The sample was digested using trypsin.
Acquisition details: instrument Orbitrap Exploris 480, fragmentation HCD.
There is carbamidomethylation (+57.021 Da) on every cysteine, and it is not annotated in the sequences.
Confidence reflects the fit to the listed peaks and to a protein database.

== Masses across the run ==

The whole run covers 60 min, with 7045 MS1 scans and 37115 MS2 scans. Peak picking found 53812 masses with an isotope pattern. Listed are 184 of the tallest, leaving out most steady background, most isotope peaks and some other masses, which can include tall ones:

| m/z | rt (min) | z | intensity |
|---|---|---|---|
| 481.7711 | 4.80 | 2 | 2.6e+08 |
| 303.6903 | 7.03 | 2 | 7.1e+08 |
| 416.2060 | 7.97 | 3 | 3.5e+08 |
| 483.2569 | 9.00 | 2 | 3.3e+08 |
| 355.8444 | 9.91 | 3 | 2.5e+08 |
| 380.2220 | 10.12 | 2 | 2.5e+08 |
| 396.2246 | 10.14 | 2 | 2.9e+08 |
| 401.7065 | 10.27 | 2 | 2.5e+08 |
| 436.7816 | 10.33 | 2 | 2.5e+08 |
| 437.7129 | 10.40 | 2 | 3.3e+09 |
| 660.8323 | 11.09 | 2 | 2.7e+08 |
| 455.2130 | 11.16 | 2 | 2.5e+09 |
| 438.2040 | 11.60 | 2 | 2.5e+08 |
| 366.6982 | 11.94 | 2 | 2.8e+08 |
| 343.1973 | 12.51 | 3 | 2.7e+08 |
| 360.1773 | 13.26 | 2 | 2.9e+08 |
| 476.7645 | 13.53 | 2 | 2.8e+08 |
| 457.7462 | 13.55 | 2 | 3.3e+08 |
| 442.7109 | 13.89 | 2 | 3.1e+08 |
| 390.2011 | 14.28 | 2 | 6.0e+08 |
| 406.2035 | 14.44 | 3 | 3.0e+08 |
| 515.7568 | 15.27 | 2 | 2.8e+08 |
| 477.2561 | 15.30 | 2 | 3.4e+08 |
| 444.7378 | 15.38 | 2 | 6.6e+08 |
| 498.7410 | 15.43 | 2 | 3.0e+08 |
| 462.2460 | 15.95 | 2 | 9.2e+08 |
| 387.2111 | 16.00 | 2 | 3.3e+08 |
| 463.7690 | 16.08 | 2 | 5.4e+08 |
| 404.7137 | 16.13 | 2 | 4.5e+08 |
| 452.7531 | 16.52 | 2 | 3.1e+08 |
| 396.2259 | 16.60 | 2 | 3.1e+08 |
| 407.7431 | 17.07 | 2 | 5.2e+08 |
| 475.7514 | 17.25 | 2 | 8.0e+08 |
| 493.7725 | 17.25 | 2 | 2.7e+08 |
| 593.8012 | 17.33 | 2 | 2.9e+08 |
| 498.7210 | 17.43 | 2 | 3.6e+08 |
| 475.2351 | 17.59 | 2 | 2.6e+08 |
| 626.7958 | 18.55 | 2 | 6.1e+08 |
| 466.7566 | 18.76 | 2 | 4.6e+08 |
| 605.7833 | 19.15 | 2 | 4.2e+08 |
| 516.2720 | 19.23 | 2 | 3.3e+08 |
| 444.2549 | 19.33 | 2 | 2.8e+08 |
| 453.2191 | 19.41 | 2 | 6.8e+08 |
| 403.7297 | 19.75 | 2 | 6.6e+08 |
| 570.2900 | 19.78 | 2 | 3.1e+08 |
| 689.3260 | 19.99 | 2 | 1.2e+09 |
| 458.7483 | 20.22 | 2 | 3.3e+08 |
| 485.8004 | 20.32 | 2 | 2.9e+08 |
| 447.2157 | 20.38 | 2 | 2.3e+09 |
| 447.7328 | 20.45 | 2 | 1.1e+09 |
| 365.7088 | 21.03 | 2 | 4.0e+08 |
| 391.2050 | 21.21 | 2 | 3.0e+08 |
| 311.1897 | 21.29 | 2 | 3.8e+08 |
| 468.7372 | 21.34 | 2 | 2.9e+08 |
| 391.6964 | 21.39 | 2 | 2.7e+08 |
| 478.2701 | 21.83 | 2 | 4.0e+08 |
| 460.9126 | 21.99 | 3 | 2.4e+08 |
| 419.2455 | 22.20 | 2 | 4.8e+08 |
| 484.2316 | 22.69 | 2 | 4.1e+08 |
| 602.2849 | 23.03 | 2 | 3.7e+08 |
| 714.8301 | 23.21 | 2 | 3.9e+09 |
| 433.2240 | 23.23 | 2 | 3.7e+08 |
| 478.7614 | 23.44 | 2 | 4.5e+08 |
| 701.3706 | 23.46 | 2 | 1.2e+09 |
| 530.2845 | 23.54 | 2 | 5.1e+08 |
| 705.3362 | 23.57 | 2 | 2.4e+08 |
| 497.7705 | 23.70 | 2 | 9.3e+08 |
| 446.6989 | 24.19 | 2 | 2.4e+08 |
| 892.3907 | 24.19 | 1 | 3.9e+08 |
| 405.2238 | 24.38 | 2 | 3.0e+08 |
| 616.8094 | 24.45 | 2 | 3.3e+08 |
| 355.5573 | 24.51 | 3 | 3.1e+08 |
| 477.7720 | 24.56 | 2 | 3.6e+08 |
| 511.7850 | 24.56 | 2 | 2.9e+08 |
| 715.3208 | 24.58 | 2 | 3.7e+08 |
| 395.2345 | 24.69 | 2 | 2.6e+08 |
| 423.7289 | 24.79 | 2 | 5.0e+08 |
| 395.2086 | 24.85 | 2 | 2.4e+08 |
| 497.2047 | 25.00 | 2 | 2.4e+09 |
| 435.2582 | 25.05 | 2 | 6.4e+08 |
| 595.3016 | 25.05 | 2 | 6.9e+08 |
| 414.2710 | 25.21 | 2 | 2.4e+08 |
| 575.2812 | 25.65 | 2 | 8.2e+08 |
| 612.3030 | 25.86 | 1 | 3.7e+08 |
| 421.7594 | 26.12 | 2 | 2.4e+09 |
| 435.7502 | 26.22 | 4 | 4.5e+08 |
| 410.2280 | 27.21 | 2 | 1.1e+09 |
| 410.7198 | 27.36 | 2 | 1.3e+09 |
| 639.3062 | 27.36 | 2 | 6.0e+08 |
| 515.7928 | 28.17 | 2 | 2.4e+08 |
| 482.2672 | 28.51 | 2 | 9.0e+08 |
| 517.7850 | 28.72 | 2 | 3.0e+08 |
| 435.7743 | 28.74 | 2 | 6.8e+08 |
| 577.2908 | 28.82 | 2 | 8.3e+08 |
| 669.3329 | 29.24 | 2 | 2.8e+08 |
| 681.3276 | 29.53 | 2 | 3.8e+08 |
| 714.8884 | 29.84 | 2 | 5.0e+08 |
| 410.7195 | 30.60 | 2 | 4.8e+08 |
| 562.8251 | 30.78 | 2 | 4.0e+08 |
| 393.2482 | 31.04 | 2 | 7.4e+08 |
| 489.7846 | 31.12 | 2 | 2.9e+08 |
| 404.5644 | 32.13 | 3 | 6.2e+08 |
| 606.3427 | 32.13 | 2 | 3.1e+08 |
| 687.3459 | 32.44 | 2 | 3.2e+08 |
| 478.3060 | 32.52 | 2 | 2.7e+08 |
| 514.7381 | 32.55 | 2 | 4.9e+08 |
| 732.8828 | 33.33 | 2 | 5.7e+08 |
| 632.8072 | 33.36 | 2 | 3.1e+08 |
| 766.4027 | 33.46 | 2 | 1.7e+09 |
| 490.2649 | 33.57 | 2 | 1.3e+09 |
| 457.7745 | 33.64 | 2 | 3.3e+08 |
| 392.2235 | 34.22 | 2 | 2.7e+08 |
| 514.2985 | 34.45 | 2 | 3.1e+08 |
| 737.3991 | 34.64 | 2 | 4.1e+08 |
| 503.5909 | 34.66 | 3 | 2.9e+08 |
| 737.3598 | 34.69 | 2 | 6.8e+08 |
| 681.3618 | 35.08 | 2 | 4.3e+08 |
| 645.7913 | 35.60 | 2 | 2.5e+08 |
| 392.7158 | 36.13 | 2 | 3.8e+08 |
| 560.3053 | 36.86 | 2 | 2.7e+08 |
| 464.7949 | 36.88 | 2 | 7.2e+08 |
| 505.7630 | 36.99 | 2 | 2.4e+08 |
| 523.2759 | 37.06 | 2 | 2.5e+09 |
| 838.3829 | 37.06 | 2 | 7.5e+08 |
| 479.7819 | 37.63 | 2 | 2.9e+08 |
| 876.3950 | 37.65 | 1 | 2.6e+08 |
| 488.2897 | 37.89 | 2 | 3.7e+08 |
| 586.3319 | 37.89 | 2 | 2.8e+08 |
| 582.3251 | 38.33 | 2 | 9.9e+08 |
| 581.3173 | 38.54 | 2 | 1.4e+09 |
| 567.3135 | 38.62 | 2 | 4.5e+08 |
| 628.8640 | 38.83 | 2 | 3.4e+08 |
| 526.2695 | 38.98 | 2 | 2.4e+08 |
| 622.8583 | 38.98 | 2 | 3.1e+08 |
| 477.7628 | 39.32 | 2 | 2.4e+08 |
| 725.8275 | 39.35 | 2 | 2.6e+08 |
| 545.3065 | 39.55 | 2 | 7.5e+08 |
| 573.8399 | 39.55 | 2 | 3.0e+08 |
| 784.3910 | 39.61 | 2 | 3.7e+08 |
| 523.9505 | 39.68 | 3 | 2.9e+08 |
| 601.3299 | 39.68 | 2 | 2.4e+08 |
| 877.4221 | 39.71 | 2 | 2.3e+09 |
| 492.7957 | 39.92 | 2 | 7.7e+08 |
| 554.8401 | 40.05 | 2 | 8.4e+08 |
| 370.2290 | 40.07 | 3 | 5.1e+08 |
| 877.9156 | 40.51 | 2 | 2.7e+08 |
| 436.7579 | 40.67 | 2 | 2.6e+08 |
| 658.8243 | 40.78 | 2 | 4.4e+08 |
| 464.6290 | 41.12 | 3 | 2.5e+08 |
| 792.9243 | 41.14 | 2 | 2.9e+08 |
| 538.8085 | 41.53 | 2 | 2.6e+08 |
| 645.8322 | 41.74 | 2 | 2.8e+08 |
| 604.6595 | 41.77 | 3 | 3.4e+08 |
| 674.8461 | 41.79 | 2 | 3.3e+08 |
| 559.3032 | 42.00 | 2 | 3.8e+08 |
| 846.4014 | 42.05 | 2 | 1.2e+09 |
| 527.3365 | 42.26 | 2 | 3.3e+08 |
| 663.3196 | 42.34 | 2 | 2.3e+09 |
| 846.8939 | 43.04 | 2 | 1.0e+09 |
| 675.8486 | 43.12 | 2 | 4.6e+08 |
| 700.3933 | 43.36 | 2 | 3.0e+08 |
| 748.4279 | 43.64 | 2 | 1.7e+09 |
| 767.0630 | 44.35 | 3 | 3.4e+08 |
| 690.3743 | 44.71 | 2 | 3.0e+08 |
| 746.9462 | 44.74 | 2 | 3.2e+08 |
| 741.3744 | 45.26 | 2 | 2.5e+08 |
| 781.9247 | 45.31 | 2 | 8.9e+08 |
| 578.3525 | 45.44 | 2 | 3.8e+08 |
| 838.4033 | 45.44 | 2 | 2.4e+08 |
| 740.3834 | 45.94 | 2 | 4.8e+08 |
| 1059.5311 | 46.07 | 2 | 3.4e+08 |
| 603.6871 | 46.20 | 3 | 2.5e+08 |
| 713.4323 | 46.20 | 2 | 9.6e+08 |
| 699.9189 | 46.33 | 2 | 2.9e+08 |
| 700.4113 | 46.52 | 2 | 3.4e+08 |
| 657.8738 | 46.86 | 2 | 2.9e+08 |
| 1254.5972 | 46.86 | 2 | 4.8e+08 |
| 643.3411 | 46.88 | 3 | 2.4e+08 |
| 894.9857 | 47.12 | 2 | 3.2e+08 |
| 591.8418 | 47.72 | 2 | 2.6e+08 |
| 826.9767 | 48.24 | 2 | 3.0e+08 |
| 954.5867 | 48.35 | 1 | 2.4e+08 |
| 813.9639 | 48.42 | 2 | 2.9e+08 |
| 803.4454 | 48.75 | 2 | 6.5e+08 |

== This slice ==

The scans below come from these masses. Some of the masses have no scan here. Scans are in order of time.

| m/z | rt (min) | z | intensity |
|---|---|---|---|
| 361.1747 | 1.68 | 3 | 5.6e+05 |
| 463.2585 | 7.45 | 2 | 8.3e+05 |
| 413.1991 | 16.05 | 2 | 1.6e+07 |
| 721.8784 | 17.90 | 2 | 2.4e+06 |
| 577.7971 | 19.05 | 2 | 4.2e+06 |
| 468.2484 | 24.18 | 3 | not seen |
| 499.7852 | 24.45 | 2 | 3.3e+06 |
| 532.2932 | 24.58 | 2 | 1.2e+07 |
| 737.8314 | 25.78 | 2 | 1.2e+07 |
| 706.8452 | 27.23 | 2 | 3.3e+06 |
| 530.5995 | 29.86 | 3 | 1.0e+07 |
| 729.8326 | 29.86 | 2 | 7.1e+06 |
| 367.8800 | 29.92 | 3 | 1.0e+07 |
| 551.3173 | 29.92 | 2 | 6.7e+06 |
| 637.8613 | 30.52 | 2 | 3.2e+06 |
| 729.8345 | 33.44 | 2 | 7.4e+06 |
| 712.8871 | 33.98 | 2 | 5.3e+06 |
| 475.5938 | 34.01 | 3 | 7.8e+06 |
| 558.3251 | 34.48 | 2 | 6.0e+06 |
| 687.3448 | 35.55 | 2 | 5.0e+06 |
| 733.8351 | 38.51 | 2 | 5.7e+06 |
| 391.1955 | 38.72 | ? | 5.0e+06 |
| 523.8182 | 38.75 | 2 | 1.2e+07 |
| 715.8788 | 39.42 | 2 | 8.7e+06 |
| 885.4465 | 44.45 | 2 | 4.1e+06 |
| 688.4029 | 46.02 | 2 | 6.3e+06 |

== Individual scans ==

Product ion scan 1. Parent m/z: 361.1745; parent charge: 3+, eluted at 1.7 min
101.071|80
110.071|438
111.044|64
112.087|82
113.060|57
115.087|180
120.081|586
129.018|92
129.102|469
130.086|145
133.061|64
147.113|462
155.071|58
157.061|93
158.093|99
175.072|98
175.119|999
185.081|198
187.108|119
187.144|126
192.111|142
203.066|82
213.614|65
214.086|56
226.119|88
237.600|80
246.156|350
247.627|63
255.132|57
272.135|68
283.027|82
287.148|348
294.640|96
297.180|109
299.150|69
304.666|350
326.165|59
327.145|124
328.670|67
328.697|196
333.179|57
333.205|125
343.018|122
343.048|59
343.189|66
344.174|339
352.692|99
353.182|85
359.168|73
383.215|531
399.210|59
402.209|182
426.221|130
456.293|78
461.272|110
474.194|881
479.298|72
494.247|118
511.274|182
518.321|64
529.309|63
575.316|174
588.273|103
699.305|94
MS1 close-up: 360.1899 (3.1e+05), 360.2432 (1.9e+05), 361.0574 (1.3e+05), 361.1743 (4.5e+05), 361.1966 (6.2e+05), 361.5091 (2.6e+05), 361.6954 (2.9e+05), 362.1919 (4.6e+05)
Sequence: SDRDPQHAR (99%)
Annotation: 175.119 y1, 246.156 y2, 383.215 y3, 192.111 y3(2+), 511.274 y4, 304.666 y5(2+), 203.066 b2, 359.168 b3, 474.194 b4, 237.600 b4(2+), 699.305 b6, 158.093 y1-NH3, 494.247 y4-NH3, 247.627 y4-NH3(2+), 175.072 a2, 226.119 internal PQ, 272.135 internal DR, 101.071 immonium Q, 110.071 immonium H, 112.087 immonium R-NH3

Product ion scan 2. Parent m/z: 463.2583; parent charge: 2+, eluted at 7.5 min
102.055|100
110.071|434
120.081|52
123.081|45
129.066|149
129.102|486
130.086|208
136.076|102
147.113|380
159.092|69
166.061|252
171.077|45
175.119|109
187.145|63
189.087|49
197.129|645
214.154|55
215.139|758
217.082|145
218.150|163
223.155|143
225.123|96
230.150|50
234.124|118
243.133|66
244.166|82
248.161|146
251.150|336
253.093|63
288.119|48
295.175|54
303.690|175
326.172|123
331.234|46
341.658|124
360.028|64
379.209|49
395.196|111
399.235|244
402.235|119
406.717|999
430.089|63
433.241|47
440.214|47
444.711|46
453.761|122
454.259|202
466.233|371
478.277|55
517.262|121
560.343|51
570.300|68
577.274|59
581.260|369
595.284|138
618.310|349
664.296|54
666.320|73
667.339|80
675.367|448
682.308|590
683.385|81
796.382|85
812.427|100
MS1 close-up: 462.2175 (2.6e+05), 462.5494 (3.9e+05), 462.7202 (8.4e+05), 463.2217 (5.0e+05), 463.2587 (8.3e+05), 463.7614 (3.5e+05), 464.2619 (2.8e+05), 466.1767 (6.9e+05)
Sequence: IHDQTLAK (99%)
Annotation: 147.113 y1, 218.150 y2, 331.234 y3, 560.343 y5, 675.367 y6, 812.427 y7, 406.717 y7(2+), 251.150 b2, 595.284 b5, 129.102 y1-H2O, 130.086 y1-NH3, 577.274 b5-H2O, 223.155 a2, 110.071 immonium H

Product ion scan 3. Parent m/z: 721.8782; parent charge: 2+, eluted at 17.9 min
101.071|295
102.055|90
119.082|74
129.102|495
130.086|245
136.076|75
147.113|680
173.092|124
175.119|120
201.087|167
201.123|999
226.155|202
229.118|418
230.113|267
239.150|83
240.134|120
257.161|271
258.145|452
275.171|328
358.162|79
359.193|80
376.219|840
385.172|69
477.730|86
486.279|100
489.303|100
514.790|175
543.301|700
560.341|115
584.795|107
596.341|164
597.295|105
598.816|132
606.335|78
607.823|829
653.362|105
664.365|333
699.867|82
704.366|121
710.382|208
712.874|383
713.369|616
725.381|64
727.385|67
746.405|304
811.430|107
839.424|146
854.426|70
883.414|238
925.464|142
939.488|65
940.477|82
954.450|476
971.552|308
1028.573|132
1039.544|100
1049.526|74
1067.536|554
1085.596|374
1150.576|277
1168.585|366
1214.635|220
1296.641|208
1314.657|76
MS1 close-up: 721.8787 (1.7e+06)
Sequence: DIEGGPKGEAITQK (99%)
Annotation: 147.113 y1, 275.171 y2, 376.219 y3, 489.303 y4, 560.341 y5, 746.405 y7, 971.552 y9, 486.279 y9(2+), 1028.573 y10, 514.790 y10(2+), 1085.596 y11, 543.301 y11(2+), 1214.635 y12, 607.823 y12(2+), 664.365 y13(2+), 229.118 b2, 358.162 b3, 883.414 b9, 954.450 b10, 477.730 b10(2+), 1067.536 b11, 1168.585 b12, 584.795 b12(2+), 1296.641 b13, 129.102 y1-H2O, 130.086 y1-NH3, 257.161 y2-H2O, 258.145 y2-NH3, 359.193 y3-NH3, 598.816 y12-H2O(2+), 1049.526 b11-H2O, 1150.576 b12-H2O, 201.123 a2, 1039.544 a11, 712.874 precursor-H2O(2+), 713.369 precursor-NH3(2+), 173.092 internal EA-CO, 201.087 internal EA, 226.155 internal PK, 230.113 internal TQ, 596.341 internal PKGEAI, 101.071 immonium Q, 102.055 immonium E

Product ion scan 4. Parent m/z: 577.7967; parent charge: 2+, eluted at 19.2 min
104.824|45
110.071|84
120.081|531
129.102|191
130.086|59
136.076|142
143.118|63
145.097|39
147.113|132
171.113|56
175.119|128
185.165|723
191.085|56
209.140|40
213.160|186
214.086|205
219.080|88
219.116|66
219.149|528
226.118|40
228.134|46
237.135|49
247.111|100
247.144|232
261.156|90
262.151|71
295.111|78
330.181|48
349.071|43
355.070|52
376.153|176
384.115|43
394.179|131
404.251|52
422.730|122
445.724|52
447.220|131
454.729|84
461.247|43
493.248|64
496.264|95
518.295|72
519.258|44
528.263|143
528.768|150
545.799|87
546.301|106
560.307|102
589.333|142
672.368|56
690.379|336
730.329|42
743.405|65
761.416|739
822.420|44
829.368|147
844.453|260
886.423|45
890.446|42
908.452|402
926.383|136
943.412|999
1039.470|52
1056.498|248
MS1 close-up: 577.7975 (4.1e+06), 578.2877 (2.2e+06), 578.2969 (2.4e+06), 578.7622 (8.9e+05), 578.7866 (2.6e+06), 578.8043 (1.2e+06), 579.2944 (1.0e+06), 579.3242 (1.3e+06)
Sequence: VFM[+15.9949]ATANGTVK (99%)
Annotation: 147.113 y1, 404.251 y4, 518.295 y5, 589.333 y6, 690.379 y7, 761.416 y8, 908.452 y9, 454.729 y9(2+), 528.263 y10(2+), 247.144 b2, 394.179 b3, 129.102 y1-H2O, 130.086 y1-NH3, 672.368 y7-H2O, 743.405 y8-H2O, 844.453 y9-CH4SO, 890.446 y9-H2O, 422.730 y9-CH4SO(2+), 445.724 y9-H2O(2+), 496.264 y10-CH4SO(2+), 519.258 y10-H2O(2+), 330.181 b3-CH4SO, 219.149 a2, 545.799 precursor-CH4SO(2+), 120.081 immonium F, 528.768 y10(2+) 13C, 546.301 precursor-CH4SO(2+) 13C

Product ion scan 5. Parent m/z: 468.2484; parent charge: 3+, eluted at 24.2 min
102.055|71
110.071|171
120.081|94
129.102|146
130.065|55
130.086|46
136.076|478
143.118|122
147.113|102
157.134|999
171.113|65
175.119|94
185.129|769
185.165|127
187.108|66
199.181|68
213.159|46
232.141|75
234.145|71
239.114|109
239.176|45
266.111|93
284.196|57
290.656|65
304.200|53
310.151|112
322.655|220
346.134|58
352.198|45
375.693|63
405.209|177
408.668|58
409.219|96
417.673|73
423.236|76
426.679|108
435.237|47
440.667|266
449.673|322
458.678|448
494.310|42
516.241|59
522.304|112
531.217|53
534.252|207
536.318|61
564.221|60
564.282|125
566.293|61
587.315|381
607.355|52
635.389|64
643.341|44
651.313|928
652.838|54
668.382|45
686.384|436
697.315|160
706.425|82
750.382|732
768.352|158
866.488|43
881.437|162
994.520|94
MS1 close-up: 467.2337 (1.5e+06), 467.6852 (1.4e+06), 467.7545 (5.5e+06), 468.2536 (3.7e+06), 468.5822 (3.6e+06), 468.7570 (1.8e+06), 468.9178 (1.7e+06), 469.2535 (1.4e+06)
Sequence: VATHILAYEGNSK (99%)
Annotation: 147.113 y1, 234.145 y2, 405.209 y4, 534.252 y5, 697.315 y6, 768.352 y7, 881.437 y8, 994.520 y9, 566.293 y10(2+), 171.113 b2, 409.219 b4, 522.304 b5, 635.389 b6, 706.425 b7, 129.102 y1-H2O, 130.086 y1-NH3, 516.241 y5-H2O, 143.118 a2, 494.310 a5, 310.151 internal ATH, 352.198 internal THI, 423.236 internal ATHI, 102.055 immonium E, 110.071 immonium H, 136.076 immonium Y

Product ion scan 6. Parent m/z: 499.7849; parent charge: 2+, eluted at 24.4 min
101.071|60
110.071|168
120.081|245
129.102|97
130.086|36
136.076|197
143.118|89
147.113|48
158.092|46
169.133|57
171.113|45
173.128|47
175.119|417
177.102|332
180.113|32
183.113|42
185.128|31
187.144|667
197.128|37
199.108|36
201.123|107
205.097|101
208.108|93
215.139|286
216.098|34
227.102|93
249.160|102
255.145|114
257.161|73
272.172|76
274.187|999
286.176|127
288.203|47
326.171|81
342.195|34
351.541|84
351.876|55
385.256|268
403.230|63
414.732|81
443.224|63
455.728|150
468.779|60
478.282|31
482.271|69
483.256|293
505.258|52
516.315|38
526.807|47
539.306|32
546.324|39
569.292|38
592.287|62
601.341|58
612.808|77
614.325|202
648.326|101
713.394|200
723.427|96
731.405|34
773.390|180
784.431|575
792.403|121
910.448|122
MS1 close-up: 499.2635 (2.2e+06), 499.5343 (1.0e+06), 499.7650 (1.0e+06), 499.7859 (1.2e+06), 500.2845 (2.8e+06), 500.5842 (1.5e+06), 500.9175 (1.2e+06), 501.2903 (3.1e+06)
Sequence: TLAVNPEVR (99%)
Annotation: 175.119 y1, 274.187 y2, 403.230 y3, 614.325 y5, 713.394 y6, 784.431 y7, 215.139 b2, 286.176 b3, 158.092 y1-NH3, 257.161 y2-NH3, 482.271 y4-H2O, 483.256 y4-NH3, 197.128 b2-H2O, 187.144 a2, 143.118 internal AV-CO, 171.113 internal AV, 185.128 internal LA, 199.108 internal PE-CO, 227.102 internal PE, 326.171 internal PEV

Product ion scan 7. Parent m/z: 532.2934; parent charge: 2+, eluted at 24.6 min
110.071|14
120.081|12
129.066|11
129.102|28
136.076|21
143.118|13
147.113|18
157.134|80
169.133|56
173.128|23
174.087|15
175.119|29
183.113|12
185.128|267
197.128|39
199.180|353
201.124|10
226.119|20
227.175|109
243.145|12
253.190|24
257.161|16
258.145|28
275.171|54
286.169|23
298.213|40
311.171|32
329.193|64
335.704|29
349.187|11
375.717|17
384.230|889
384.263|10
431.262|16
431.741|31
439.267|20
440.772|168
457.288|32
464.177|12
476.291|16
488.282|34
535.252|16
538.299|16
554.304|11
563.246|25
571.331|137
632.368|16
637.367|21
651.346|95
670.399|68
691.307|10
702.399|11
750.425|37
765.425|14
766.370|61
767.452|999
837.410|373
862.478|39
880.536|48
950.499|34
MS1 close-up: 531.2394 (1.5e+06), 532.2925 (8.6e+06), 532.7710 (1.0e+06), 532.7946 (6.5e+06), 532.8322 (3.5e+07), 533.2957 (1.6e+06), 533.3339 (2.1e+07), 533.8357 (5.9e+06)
Sequence: LIADYGGVQK (99%)
Annotation: 147.113 y1, 275.171 y2, 431.262 y4, 488.282 y5, 651.346 y6, 766.370 y7, 837.410 y8, 950.499 y9, 227.175 b2, 298.213 b3, 129.102 y1-H2O, 257.161 y2-H2O, 258.145 y2-NH3, 199.180 a2, 136.076 immonium Y

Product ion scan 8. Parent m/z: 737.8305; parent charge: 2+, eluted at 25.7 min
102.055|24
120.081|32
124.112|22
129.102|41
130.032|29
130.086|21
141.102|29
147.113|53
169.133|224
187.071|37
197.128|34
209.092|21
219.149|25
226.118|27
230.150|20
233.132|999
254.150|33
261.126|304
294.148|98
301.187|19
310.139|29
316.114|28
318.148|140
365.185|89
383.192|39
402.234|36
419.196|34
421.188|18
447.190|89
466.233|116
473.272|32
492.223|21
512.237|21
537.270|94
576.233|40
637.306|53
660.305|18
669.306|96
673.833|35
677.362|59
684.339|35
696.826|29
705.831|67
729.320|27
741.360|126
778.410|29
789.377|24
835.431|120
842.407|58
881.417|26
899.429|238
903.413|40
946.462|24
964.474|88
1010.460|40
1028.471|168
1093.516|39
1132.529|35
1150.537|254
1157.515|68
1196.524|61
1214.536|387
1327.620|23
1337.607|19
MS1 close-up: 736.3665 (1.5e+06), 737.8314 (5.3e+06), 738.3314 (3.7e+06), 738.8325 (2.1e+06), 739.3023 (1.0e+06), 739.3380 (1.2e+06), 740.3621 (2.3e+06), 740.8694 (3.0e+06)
Sequence: M[+15.9949]IGEEGTGFATAM[+15.9949]K (99%)
Annotation: 147.113 y1, 294.148 y2, 365.185 y3, 466.233 y4, 537.270 y5, 684.339 y6, 741.360 y7, 842.407 y8, 899.429 y9, 1028.471 y10, 1157.515 y11, 1214.536 y12, 1327.620 y13, 261.126 b2, 318.148 b3, 447.190 b4, 576.233 b5, 129.102 y1-H2O, 130.086 y1-NH3, 230.150 y2-CH4SO, 301.187 y3-CH4SO, 402.234 y4-CH4SO, 473.272 y5-CH4SO, 677.362 y7-CH4SO, 778.410 y8-CH4SO, 835.431 y9-CH4SO, 881.417 y9-H2O, 964.474 y10-CH4SO, 1010.460 y10-H2O, 1093.516 y11-CH4SO, 1150.537 y12-CH4SO, 1196.524 y12-H2O, 197.128 b2-CH4SO, 254.150 b3-CH4SO, 383.192 b4-CH4SO, 512.237 b5-CH4SO, 233.132 a2, 419.196 a4, 705.831 precursor-CH4SO(2+), 729.320 precursor-NH3(2+), 187.071 internal GE, 316.114 internal GEE, 102.055 immonium E, 120.081 immonium F

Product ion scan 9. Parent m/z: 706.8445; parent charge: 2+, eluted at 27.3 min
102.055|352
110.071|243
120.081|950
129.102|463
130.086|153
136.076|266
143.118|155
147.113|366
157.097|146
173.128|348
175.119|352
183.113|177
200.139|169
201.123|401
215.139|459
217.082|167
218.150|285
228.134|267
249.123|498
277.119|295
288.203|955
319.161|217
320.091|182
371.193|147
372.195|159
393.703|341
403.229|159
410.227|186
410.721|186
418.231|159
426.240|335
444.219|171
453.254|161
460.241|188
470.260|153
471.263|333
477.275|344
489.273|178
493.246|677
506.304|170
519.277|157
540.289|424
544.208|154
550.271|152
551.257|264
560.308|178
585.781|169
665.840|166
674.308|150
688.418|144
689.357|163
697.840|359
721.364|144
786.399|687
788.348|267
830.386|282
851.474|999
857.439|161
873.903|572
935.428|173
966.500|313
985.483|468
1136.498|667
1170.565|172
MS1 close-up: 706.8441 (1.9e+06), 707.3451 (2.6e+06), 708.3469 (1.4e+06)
Sequence: ELGM[+15.9949]DPTIHDIR (99%)
Annotation: 175.119 y1, 288.203 y2, 403.229 y3, 540.289 y4, 851.474 y7, 426.240 y7(2+), 966.500 y8, 1170.565 y10, 585.781 y10(2+), 544.208 b5-H2O, 102.055 a1, 215.139 a2, 697.840 precursor-H2O(2+), 320.091 internal GM[+15.9949]D, 110.071 immonium H

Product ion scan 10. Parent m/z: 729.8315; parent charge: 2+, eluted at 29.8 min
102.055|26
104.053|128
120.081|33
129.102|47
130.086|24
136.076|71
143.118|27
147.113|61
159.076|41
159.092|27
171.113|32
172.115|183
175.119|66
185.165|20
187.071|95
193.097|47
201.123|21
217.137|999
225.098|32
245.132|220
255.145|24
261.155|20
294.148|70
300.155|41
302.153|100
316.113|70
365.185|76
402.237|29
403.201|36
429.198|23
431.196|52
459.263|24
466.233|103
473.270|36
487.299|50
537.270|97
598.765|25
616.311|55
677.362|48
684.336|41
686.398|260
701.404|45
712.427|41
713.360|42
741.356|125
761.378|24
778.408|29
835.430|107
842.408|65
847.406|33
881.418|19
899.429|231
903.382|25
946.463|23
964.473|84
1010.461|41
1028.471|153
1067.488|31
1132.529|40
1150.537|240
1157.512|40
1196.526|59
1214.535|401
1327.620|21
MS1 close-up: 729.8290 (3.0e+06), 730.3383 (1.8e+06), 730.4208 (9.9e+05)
Against scan 8, this peptide measures about 16.00 Da lighter. Recurring here: scan 8's y6, y7, y8, y9, y10, y11, y12 and y13. Moved by the same mass: that scan's b2 to 245.132, b3 to 302.153, b4 to 431.196.
Sequence: MIGEEGTGFATAM[+15.9949]K (99%)
Annotation: 147.113 y1, 294.148 y2, 365.185 y3, 466.233 y4, 537.270 y5, 684.336 y6, 741.356 y7, 842.408 y8, 899.429 y9, 1028.471 y10, 1157.512 y11, 1214.535 y12, 1327.620 y13, 245.132 b2, 302.153 b3, 431.196 b4, 129.102 y1-H2O, 130.086 y1-NH3, 402.237 y4-CH4SO, 473.270 y5-CH4SO, 677.362 y7-CH4SO, 778.408 y8-CH4SO, 835.430 y9-CH4SO, 881.418 y9-H2O, 964.473 y10-CH4SO, 1010.461 y10-H2O, 1150.537 y12-CH4SO, 1196.526 y12-H2O, 598.765 y12-H2O(2+), 217.137 a2, 403.201 a4, 143.118 internal IG-CO, 159.076 internal GT, 171.113 internal IG, 187.071 internal GE, 300.155 internal IGE, 316.113 internal GEE, 429.198 internal IGEE, 102.055 immonium E, 104.053 immonium M, 120.081 immonium F

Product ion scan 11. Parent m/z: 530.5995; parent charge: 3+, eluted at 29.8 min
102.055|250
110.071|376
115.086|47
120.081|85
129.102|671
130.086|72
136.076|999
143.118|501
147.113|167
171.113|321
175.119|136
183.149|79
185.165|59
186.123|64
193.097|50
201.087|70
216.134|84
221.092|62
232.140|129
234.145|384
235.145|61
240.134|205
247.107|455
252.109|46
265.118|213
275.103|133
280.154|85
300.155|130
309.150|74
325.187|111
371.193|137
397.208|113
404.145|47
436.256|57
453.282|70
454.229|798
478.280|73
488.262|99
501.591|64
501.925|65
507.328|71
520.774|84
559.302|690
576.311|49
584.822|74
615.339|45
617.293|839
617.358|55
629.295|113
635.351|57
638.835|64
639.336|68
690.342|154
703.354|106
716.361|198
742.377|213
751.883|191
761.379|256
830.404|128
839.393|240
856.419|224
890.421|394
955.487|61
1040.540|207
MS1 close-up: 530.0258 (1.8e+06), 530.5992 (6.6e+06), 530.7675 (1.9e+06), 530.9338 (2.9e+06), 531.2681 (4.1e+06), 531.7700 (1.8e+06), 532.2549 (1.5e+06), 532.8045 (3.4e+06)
Sequence: EYEKPLNVYGYSK (99%)
Annotation: 147.113 y1, 234.145 y2, 397.208 y3, 454.229 y4, 617.293 y5, 309.150 y5(2+), 716.361 y6, 830.404 y7, 1040.540 y9, 520.774 y9(2+), 584.822 y10(2+), 129.102 y1-H2O, 130.086 y1-NH3, 216.134 y2-H2O, 576.311 y10-NH3(2+), 275.103 b2-H2O, 404.145 b3-H2O, 629.295 b5-H2O, 742.377 b6-H2O, 856.419 b7-H2O, 955.487 b8-H2O, 102.055 a1, 265.118 a2, 193.097 internal YG-CO, 221.092 internal YG, 325.187 internal PLN, 453.282 internal KPLN, 136.076 immonium Y, 235.145 y2 13C

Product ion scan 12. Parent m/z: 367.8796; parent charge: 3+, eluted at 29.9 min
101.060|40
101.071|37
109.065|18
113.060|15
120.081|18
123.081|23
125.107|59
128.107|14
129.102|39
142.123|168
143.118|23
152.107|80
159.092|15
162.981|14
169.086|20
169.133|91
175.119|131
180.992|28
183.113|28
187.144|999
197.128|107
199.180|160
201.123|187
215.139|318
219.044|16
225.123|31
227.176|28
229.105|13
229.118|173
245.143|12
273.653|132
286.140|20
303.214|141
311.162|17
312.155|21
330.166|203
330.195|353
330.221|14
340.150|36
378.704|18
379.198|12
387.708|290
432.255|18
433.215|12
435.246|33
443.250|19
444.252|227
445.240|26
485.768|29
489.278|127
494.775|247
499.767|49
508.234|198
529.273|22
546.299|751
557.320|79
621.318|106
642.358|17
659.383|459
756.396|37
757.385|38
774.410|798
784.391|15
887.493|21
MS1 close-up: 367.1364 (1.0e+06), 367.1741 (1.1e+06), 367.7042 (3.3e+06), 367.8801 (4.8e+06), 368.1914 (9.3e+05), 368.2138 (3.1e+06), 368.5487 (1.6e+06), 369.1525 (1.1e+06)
Sequence: LTLDLGGEKR (99%)
Annotation: 175.119 y1, 303.214 y2, 432.255 y3, 489.278 y4, 245.143 y4(2+), 546.299 y5, 273.653 y5(2+), 659.383 y6, 330.195 y6(2+), 774.410 y7, 387.708 y7(2+), 887.493 y8, 444.252 y8(2+), 494.775 y9(2+), 215.139 b2, 443.250 b4, 529.273 y5-NH3, 642.358 y6-NH3, 756.396 y7-H2O, 757.385 y7-NH3, 378.704 y7-H2O(2+), 379.198 y7-NH3(2+), 435.246 y8-H2O(2+), 485.768 y9-H2O(2+), 197.128 b2-H2O, 187.144 a2, 201.123 internal LD-CO, 229.118 internal LD, 286.140 internal DLG, 312.155 internal TLD-H2O, 330.166 internal TLD

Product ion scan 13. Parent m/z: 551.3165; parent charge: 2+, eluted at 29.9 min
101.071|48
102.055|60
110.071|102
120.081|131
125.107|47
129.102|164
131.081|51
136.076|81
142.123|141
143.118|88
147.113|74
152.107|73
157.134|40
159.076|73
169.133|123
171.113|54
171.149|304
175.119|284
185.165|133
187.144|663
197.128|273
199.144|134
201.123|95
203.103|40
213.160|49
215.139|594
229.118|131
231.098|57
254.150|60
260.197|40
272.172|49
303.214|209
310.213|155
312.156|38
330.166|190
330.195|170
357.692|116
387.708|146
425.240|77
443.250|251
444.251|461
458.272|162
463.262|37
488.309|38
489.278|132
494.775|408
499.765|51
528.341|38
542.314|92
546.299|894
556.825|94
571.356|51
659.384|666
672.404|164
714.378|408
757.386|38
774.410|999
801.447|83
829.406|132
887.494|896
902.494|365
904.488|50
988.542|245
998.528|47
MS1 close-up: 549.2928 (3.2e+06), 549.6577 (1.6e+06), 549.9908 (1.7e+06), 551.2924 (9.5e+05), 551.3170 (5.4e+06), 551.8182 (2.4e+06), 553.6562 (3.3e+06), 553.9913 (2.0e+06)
The same neutral mass as scan 12, in a different charge state and at about the same time. Shared peaks include that scan's y5, y6, y6(2+), y7, y7(2+), y8, y8(2+) and y9(2+).
Sequence: LTLDLGGEKR (99%)
Annotation: 175.119 y1, 303.214 y2, 489.278 y4, 546.299 y5, 659.384 y6, 330.195 y6(2+), 774.410 y7, 387.708 y7(2+), 887.494 y8, 444.251 y8(2+), 988.542 y9, 494.775 y9(2+), 215.139 b2, 443.250 b4, 757.386 y7-NH3, 197.128 b2-H2O, 310.213 b3-H2O, 425.240 b4-H2O, 187.144 a2, 542.314 precursor-H2O(2+), 143.118 internal LG-CO, 171.113 internal LG, 201.123 internal LD-CO, 229.118 internal LD, 312.156 internal TLD-H2O, 330.166 internal TLD, 102.055 immonium E

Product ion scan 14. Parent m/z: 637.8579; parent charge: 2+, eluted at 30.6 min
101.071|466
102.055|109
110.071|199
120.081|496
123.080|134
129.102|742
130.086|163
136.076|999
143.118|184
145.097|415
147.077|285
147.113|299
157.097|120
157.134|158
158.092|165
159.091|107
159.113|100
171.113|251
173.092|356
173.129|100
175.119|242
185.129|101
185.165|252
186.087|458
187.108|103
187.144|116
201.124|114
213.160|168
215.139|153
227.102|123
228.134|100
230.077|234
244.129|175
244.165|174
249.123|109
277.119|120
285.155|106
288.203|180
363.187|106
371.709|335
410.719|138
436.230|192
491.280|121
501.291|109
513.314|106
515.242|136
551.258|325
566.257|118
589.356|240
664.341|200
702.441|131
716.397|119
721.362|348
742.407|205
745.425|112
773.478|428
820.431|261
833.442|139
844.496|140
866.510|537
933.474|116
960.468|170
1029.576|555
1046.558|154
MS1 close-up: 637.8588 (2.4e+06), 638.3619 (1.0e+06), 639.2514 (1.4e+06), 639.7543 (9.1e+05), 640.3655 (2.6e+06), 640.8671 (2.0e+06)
Sequence: ANVTKPVVGYVAG (65%)
Annotation: 147.077 y2, 186.087 b2, 285.155 b3, 866.510 b9, 1029.576 b10, 228.134 y3-H2O, 158.092 a2, 136.076 immonium Y

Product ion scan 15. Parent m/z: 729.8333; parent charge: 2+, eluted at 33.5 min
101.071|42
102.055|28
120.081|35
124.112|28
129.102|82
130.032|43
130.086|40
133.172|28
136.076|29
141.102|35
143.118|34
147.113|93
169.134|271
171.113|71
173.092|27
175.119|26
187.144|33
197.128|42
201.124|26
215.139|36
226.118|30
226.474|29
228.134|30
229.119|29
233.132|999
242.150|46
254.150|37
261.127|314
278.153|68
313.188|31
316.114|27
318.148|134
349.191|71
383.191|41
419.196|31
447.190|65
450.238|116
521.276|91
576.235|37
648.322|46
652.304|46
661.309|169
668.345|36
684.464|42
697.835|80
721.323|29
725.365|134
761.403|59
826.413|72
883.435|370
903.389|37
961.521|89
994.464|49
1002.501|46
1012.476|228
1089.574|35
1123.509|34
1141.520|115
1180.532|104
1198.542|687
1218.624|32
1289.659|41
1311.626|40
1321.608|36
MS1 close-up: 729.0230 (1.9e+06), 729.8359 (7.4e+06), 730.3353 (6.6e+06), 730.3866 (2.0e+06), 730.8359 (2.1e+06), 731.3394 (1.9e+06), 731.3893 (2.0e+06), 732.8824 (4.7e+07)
Relative to scan 8, the neutral mass is about 15.99 Da lighter. The peaks in common include that scan's b2, b3, b4, b5 and y1. Shifted by that mass: that scan's y2 to 278.153, y3 to 349.191, y4 to 450.238, y5 to 521.276, y6 to 668.345.
Sequence: M[+15.9949]IGEEGTGFATAMK (99%)
Annotation: 147.113 y1, 278.153 y2, 349.191 y3, 450.238 y4, 521.276 y5, 668.345 y6, 725.365 y7, 826.413 y8, 883.435 y9, 1012.476 y10, 1141.520 y11, 1198.542 y12, 1311.626 y13, 261.127 b2, 318.148 b3, 447.190 b4, 576.235 b5, 129.102 y1-H2O, 130.086 y1-NH3, 994.464 y10-H2O, 1123.509 y11-H2O, 1180.532 y12-H2O, 197.128 b2-CH4SO, 254.150 b3-CH4SO, 383.191 b4-CH4SO, 233.132 a2, 419.196 a4, 697.835 precursor-CH4SO(2+), 721.323 precursor-NH3(2+), 173.092 internal AT, 316.114 internal GEE, 102.055 immonium E, 120.081 immonium F
Probable co-eluting peptide: VAAEQSLITVEGDK (2+, m/z 730.38): 171.113 b2, 242.150 b3, 648.322 y6, 761.403 y7, 961.521 y9, 1089.574 y10, 1218.624 y11, 1289.659 y12

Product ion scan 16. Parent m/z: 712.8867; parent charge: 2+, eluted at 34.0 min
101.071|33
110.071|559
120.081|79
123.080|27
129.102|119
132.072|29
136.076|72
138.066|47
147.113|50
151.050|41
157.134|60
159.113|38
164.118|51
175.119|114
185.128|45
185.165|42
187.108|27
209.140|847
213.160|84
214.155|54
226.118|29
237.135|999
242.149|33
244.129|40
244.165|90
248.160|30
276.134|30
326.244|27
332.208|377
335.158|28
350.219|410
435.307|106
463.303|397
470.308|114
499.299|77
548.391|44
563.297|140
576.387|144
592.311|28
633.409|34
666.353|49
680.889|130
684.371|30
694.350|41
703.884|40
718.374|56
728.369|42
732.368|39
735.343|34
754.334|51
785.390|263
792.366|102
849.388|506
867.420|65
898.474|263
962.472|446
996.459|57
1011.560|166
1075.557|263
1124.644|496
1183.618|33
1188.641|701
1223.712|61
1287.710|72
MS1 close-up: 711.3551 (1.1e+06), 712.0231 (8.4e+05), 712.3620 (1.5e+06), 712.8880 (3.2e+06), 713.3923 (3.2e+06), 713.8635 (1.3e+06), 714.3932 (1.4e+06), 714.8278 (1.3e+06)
Sequence: HVLIIGGGDGAM[+15.9949]LR (99%)
Annotation: 175.119 y1, 563.297 y5, 735.343 y7, 792.366 y8, 849.388 y9, 962.472 y10, 1075.557 y11, 1188.641 y12, 1287.710 y13, 237.135 b2, 350.219 b3, 463.303 b4, 576.387 b5, 633.409 b6, 499.299 y5-CH4SO, 728.369 y8-CH4SO, 785.390 y9-CH4SO, 898.474 y10-CH4SO, 1011.560 y11-CH4SO, 1124.644 y12-CH4SO, 1223.712 y13-CH4SO, 332.208 b3-H2O, 209.140 a2, 435.307 a4, 548.391 a5, 680.889 precursor-CH4SO(2+), 703.884 precursor-H2O(2+), 185.165 internal VL-CO, 213.160 internal VL, 326.244 internal VLI, 110.071 immonium H

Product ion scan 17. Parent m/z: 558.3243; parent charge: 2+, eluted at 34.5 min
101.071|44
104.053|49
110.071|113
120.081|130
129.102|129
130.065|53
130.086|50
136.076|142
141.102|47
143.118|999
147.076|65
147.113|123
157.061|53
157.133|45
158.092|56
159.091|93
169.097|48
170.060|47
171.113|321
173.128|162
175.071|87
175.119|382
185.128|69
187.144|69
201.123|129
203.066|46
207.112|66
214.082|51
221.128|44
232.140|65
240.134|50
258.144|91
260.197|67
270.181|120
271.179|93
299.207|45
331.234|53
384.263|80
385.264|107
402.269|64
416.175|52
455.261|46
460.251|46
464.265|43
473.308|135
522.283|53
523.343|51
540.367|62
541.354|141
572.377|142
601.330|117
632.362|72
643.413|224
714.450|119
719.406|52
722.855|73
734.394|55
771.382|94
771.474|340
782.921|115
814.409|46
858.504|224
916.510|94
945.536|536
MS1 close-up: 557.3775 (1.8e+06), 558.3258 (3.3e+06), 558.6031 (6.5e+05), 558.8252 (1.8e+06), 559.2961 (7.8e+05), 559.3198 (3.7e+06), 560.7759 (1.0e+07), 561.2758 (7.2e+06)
Sequence: GISSGAAVAAALK (99%)
Annotation: 147.113 y1, 260.197 y2, 331.234 y3, 402.269 y4, 473.308 y5, 572.377 y6, 643.413 y7, 714.450 y8, 771.474 y9, 858.504 y10, 945.536 y11, 171.113 b2, 258.144 b3, 129.102 y1-H2O, 130.086 y1-NH3, 384.263 y4-H2O, 464.265 y11-H2O(2+), 240.134 b3-H2O, 143.118 a2, 147.076 internal SS-CO, 157.061 internal SS-H2O, 157.133 internal AL-CO, 173.128 internal IS-CO, 175.071 internal SS, 185.128 internal AL, 201.123 internal IS

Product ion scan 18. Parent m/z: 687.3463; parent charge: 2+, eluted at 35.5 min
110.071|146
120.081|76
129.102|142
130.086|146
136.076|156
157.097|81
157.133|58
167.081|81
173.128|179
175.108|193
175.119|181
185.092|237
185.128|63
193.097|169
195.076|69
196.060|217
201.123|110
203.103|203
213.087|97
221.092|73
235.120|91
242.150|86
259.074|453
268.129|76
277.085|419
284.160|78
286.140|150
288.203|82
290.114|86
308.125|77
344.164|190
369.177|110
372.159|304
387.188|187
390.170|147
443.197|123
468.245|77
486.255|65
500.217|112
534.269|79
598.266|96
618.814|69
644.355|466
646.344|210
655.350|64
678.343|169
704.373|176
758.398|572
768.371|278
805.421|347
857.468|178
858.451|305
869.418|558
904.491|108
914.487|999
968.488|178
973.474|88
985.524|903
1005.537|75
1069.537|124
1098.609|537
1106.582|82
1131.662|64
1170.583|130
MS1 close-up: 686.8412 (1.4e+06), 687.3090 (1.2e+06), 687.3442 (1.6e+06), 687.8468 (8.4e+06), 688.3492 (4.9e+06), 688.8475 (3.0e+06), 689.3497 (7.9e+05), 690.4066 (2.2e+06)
Sequence: TTTTVTGIEM[+15.9949]FR via the M+1 peak (99%)
Annotation: 175.119 y1, 598.266 y4, 768.371 y6, 869.418 y7, 968.488 y8, 1069.537 y9, 1170.583 y10, 203.103 b2, 534.269 y4-CH4SO, 704.373 y6-CH4SO, 805.421 y7-CH4SO, 904.491 y8-CH4SO, 1005.537 y9-CH4SO, 1106.582 y10-CH4SO, 185.092 b2-H2O, 286.140 b3-H2O, 387.188 b4-H2O, 486.255 b5-H2O, 175.108 a2, 372.159 internal IEM[+15.9949]-H2O, 390.170 internal IEM[+15.9949], 120.081 immonium F

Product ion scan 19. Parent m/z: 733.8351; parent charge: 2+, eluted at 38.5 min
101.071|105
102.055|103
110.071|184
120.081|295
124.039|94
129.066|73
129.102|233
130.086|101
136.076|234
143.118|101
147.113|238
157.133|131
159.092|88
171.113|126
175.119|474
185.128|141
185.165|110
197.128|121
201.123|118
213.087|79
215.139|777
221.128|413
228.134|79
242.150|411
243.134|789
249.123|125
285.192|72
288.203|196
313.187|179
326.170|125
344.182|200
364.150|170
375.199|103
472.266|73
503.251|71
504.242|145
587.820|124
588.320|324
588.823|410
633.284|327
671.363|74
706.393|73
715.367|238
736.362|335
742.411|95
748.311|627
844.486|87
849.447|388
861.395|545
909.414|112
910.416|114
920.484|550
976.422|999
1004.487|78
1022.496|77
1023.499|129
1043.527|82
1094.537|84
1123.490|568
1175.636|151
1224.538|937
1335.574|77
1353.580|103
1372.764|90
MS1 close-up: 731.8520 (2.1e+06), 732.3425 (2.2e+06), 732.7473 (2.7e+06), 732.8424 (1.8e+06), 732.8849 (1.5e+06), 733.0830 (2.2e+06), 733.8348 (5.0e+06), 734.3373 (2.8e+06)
Sequence: LETFDLDEEAER (99%)
Annotation: 175.119 y1, 375.199 y3, 504.242 y4, 633.284 y5, 748.311 y6, 861.395 y7, 976.422 y8, 1123.490 y9, 1224.538 y10, 1353.580 y11, 243.134 b2, 344.182 b3, 1335.574 y11-H2O, 326.170 b3-H2O, 215.139 a2, 221.128 internal TF-CO, 249.123 internal TF, 364.150 internal TFD, 102.055 immonium E, 120.081 immonium F

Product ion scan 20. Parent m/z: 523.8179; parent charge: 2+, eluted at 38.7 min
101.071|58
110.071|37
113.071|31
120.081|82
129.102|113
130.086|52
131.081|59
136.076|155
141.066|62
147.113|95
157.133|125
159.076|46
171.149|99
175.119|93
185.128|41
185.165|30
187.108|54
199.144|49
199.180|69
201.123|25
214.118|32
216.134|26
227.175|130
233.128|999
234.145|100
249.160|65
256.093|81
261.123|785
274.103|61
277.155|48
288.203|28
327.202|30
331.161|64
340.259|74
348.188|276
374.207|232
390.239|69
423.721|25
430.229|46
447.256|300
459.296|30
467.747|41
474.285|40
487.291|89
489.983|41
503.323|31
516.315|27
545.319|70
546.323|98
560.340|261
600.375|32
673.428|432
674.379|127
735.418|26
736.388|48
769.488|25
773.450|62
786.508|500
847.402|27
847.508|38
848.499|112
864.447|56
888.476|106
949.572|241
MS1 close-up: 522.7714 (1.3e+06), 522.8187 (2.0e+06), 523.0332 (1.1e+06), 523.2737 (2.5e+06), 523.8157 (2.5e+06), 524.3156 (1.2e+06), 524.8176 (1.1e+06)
Sequence: PYILIVNSK (99%)
Annotation: 147.113 y1, 234.145 y2, 348.188 y3, 447.256 y4, 560.340 y5, 673.428 y6, 786.508 y7, 949.572 y8, 261.123 b2, 374.207 b3, 487.291 b4, 600.375 b5, 129.102 y1-H2O, 130.086 y1-NH3, 216.134 y2-H2O, 331.161 y3-NH3, 430.229 y4-NH3, 769.488 y7-NH3, 233.128 a2, 459.296 a4, 199.180 internal IL-CO, 214.118 internal VN, 227.175 internal IL, 249.160 internal YI-CO, 277.155 internal YI, 327.202 internal IVN, 340.259 internal ILI, 390.239 internal YIL, 503.323 internal YILI, 136.076 immonium Y

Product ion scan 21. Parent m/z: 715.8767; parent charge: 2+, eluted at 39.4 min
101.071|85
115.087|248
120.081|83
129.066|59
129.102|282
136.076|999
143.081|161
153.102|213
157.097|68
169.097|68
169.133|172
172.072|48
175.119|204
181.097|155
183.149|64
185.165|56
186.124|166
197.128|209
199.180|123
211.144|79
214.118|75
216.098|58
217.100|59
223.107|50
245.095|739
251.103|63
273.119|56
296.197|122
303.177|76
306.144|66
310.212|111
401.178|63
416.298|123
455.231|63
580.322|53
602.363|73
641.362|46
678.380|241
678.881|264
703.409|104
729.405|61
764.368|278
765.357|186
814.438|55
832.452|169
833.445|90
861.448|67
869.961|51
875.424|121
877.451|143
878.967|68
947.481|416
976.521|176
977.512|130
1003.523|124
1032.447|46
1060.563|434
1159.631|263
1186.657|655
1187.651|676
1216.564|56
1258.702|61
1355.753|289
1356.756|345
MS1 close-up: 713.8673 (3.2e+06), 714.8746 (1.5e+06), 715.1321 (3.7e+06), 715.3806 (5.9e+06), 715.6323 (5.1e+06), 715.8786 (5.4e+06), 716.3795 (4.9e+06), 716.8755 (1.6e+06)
Sequence: PM[+15.9949]PIVIPSYNGAR (99%)
Annotation: 175.119 y1, 303.177 y3, 764.368 y7, 877.451 y8, 976.521 y9, 1186.657 y11, 245.095 b2, 455.231 b4, 181.097 b2-CH4SO, 217.100 a2, 310.212 internal PIV, 136.076 immonium Y, 1187.651 y11 13C

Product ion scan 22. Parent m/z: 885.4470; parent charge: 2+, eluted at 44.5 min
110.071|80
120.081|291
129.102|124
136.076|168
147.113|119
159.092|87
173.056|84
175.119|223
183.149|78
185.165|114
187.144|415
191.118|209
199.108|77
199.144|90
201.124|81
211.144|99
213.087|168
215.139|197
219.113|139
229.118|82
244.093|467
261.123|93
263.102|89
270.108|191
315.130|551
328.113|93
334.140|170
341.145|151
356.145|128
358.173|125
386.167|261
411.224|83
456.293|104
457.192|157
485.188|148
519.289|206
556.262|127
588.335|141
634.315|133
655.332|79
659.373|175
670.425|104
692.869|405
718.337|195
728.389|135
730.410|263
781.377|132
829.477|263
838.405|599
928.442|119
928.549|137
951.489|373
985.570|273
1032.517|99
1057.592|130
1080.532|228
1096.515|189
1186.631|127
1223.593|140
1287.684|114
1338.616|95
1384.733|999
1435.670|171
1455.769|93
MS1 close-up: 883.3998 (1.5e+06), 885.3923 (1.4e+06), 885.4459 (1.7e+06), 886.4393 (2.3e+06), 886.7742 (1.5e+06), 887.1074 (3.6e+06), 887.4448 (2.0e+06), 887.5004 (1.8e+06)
Sequence: DGAAAPTEEVVAAGLEAAK (99%)
Annotation: 147.113 y1, 588.335 y6, 659.373 y7, 730.410 y8, 829.477 y9, 928.549 y10, 1057.592 y11, 1186.631 y12, 1287.684 y13, 1384.733 y14, 692.869 y14(2+), 1455.769 y15, 728.389 y15(2+), 173.056 b2, 244.093 b3, 315.130 b4, 386.167 b5, 129.102 y1-H2O, 201.124 y2-NH3, 358.173 a5, 457.192 internal PTEE, 556.262 internal PTEEV, 655.332 internal PTEEVV

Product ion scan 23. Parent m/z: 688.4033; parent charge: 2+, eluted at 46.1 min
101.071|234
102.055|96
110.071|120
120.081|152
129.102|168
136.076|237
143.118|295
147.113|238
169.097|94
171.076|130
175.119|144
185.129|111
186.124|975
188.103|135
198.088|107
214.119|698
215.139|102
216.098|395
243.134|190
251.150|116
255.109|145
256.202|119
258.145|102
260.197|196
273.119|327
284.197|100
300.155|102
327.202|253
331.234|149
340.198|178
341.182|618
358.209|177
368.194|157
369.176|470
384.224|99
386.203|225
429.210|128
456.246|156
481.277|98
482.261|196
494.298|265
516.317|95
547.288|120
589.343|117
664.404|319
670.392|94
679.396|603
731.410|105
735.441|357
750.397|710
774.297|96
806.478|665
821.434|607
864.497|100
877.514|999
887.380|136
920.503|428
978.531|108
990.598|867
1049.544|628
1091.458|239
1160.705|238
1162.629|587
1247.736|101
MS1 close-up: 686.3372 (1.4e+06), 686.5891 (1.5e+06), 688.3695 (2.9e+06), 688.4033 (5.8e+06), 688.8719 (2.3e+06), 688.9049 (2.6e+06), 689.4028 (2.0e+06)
Sequence: QSGILAAAGIYALK (99%)
Annotation: 147.113 y1, 260.197 y2, 331.234 y3, 494.298 y4, 664.404 y6, 735.441 y7, 806.478 y8, 877.514 y9, 990.598 y10, 1160.705 y12, 1247.736 y13, 216.098 b2, 273.119 b3, 386.203 b4, 129.102 y1-H2O, 198.088 b2-H2O, 255.109 b3-H2O, 368.194 b4-H2O, 369.176 b4-NH3, 481.277 b5-H2O, 482.261 b5-NH3, 864.497 b10-H2O, 101.071 a1, 188.103 a2, 358.209 a4, 679.396 precursor-H2O(2+), 185.129 internal LA, 214.119 internal AAA, 258.145 internal SGI, 284.197 internal GIL, 327.202 internal LAAA, 136.076 immonium Y

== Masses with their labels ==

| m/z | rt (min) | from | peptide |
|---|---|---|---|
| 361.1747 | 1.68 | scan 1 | SDRDPQHAR |
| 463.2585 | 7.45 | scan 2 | IHDQTLAK |
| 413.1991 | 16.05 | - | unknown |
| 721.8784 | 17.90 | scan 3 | DIEGGPKGEAITQK |
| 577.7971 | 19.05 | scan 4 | VFM[+15.9949]ATANGTVK |
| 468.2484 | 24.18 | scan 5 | VATHILAYEGNSK |
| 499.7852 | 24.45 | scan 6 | TLAVNPEVR |
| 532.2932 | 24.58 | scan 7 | LIADYGGVQK |
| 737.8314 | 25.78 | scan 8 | M[+15.9949]IGEEGTGFATAM[+15.9949]K |
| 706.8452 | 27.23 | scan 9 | ELGM[+15.9949]DPTIHDIR |
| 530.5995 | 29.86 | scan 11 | EYEKPLNVYGYSK |
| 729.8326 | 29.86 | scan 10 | MIGEEGTGFATAM[+15.9949]K |
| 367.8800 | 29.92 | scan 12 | LTLDLGGEKR |
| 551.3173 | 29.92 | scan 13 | LTLDLGGEKR |
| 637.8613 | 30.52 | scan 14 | ANVTKPVVGYVAG (uncertain) |
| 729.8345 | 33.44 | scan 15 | M[+15.9949]IGEEGTGFATAMK |
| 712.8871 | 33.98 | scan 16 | HVLIIGGGDGAM[+15.9949]LR |
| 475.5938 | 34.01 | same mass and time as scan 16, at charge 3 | HVLIIGGGDGAM[+15.9949]LR |
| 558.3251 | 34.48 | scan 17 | GISSGAAVAAALK |
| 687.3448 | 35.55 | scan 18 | TTTTVTGIEM[+15.9949]FR via the M+1 peak |
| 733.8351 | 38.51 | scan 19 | LETFDLDEEAER |
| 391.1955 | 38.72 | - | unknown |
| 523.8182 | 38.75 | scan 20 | PYILIVNSK |
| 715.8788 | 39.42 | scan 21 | PM[+15.9949]PIVIPSYNGAR |
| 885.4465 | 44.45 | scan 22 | DGAAAPTEEVVAAGLEAAK |
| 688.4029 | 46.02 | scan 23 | QSGILAAAGIYALK |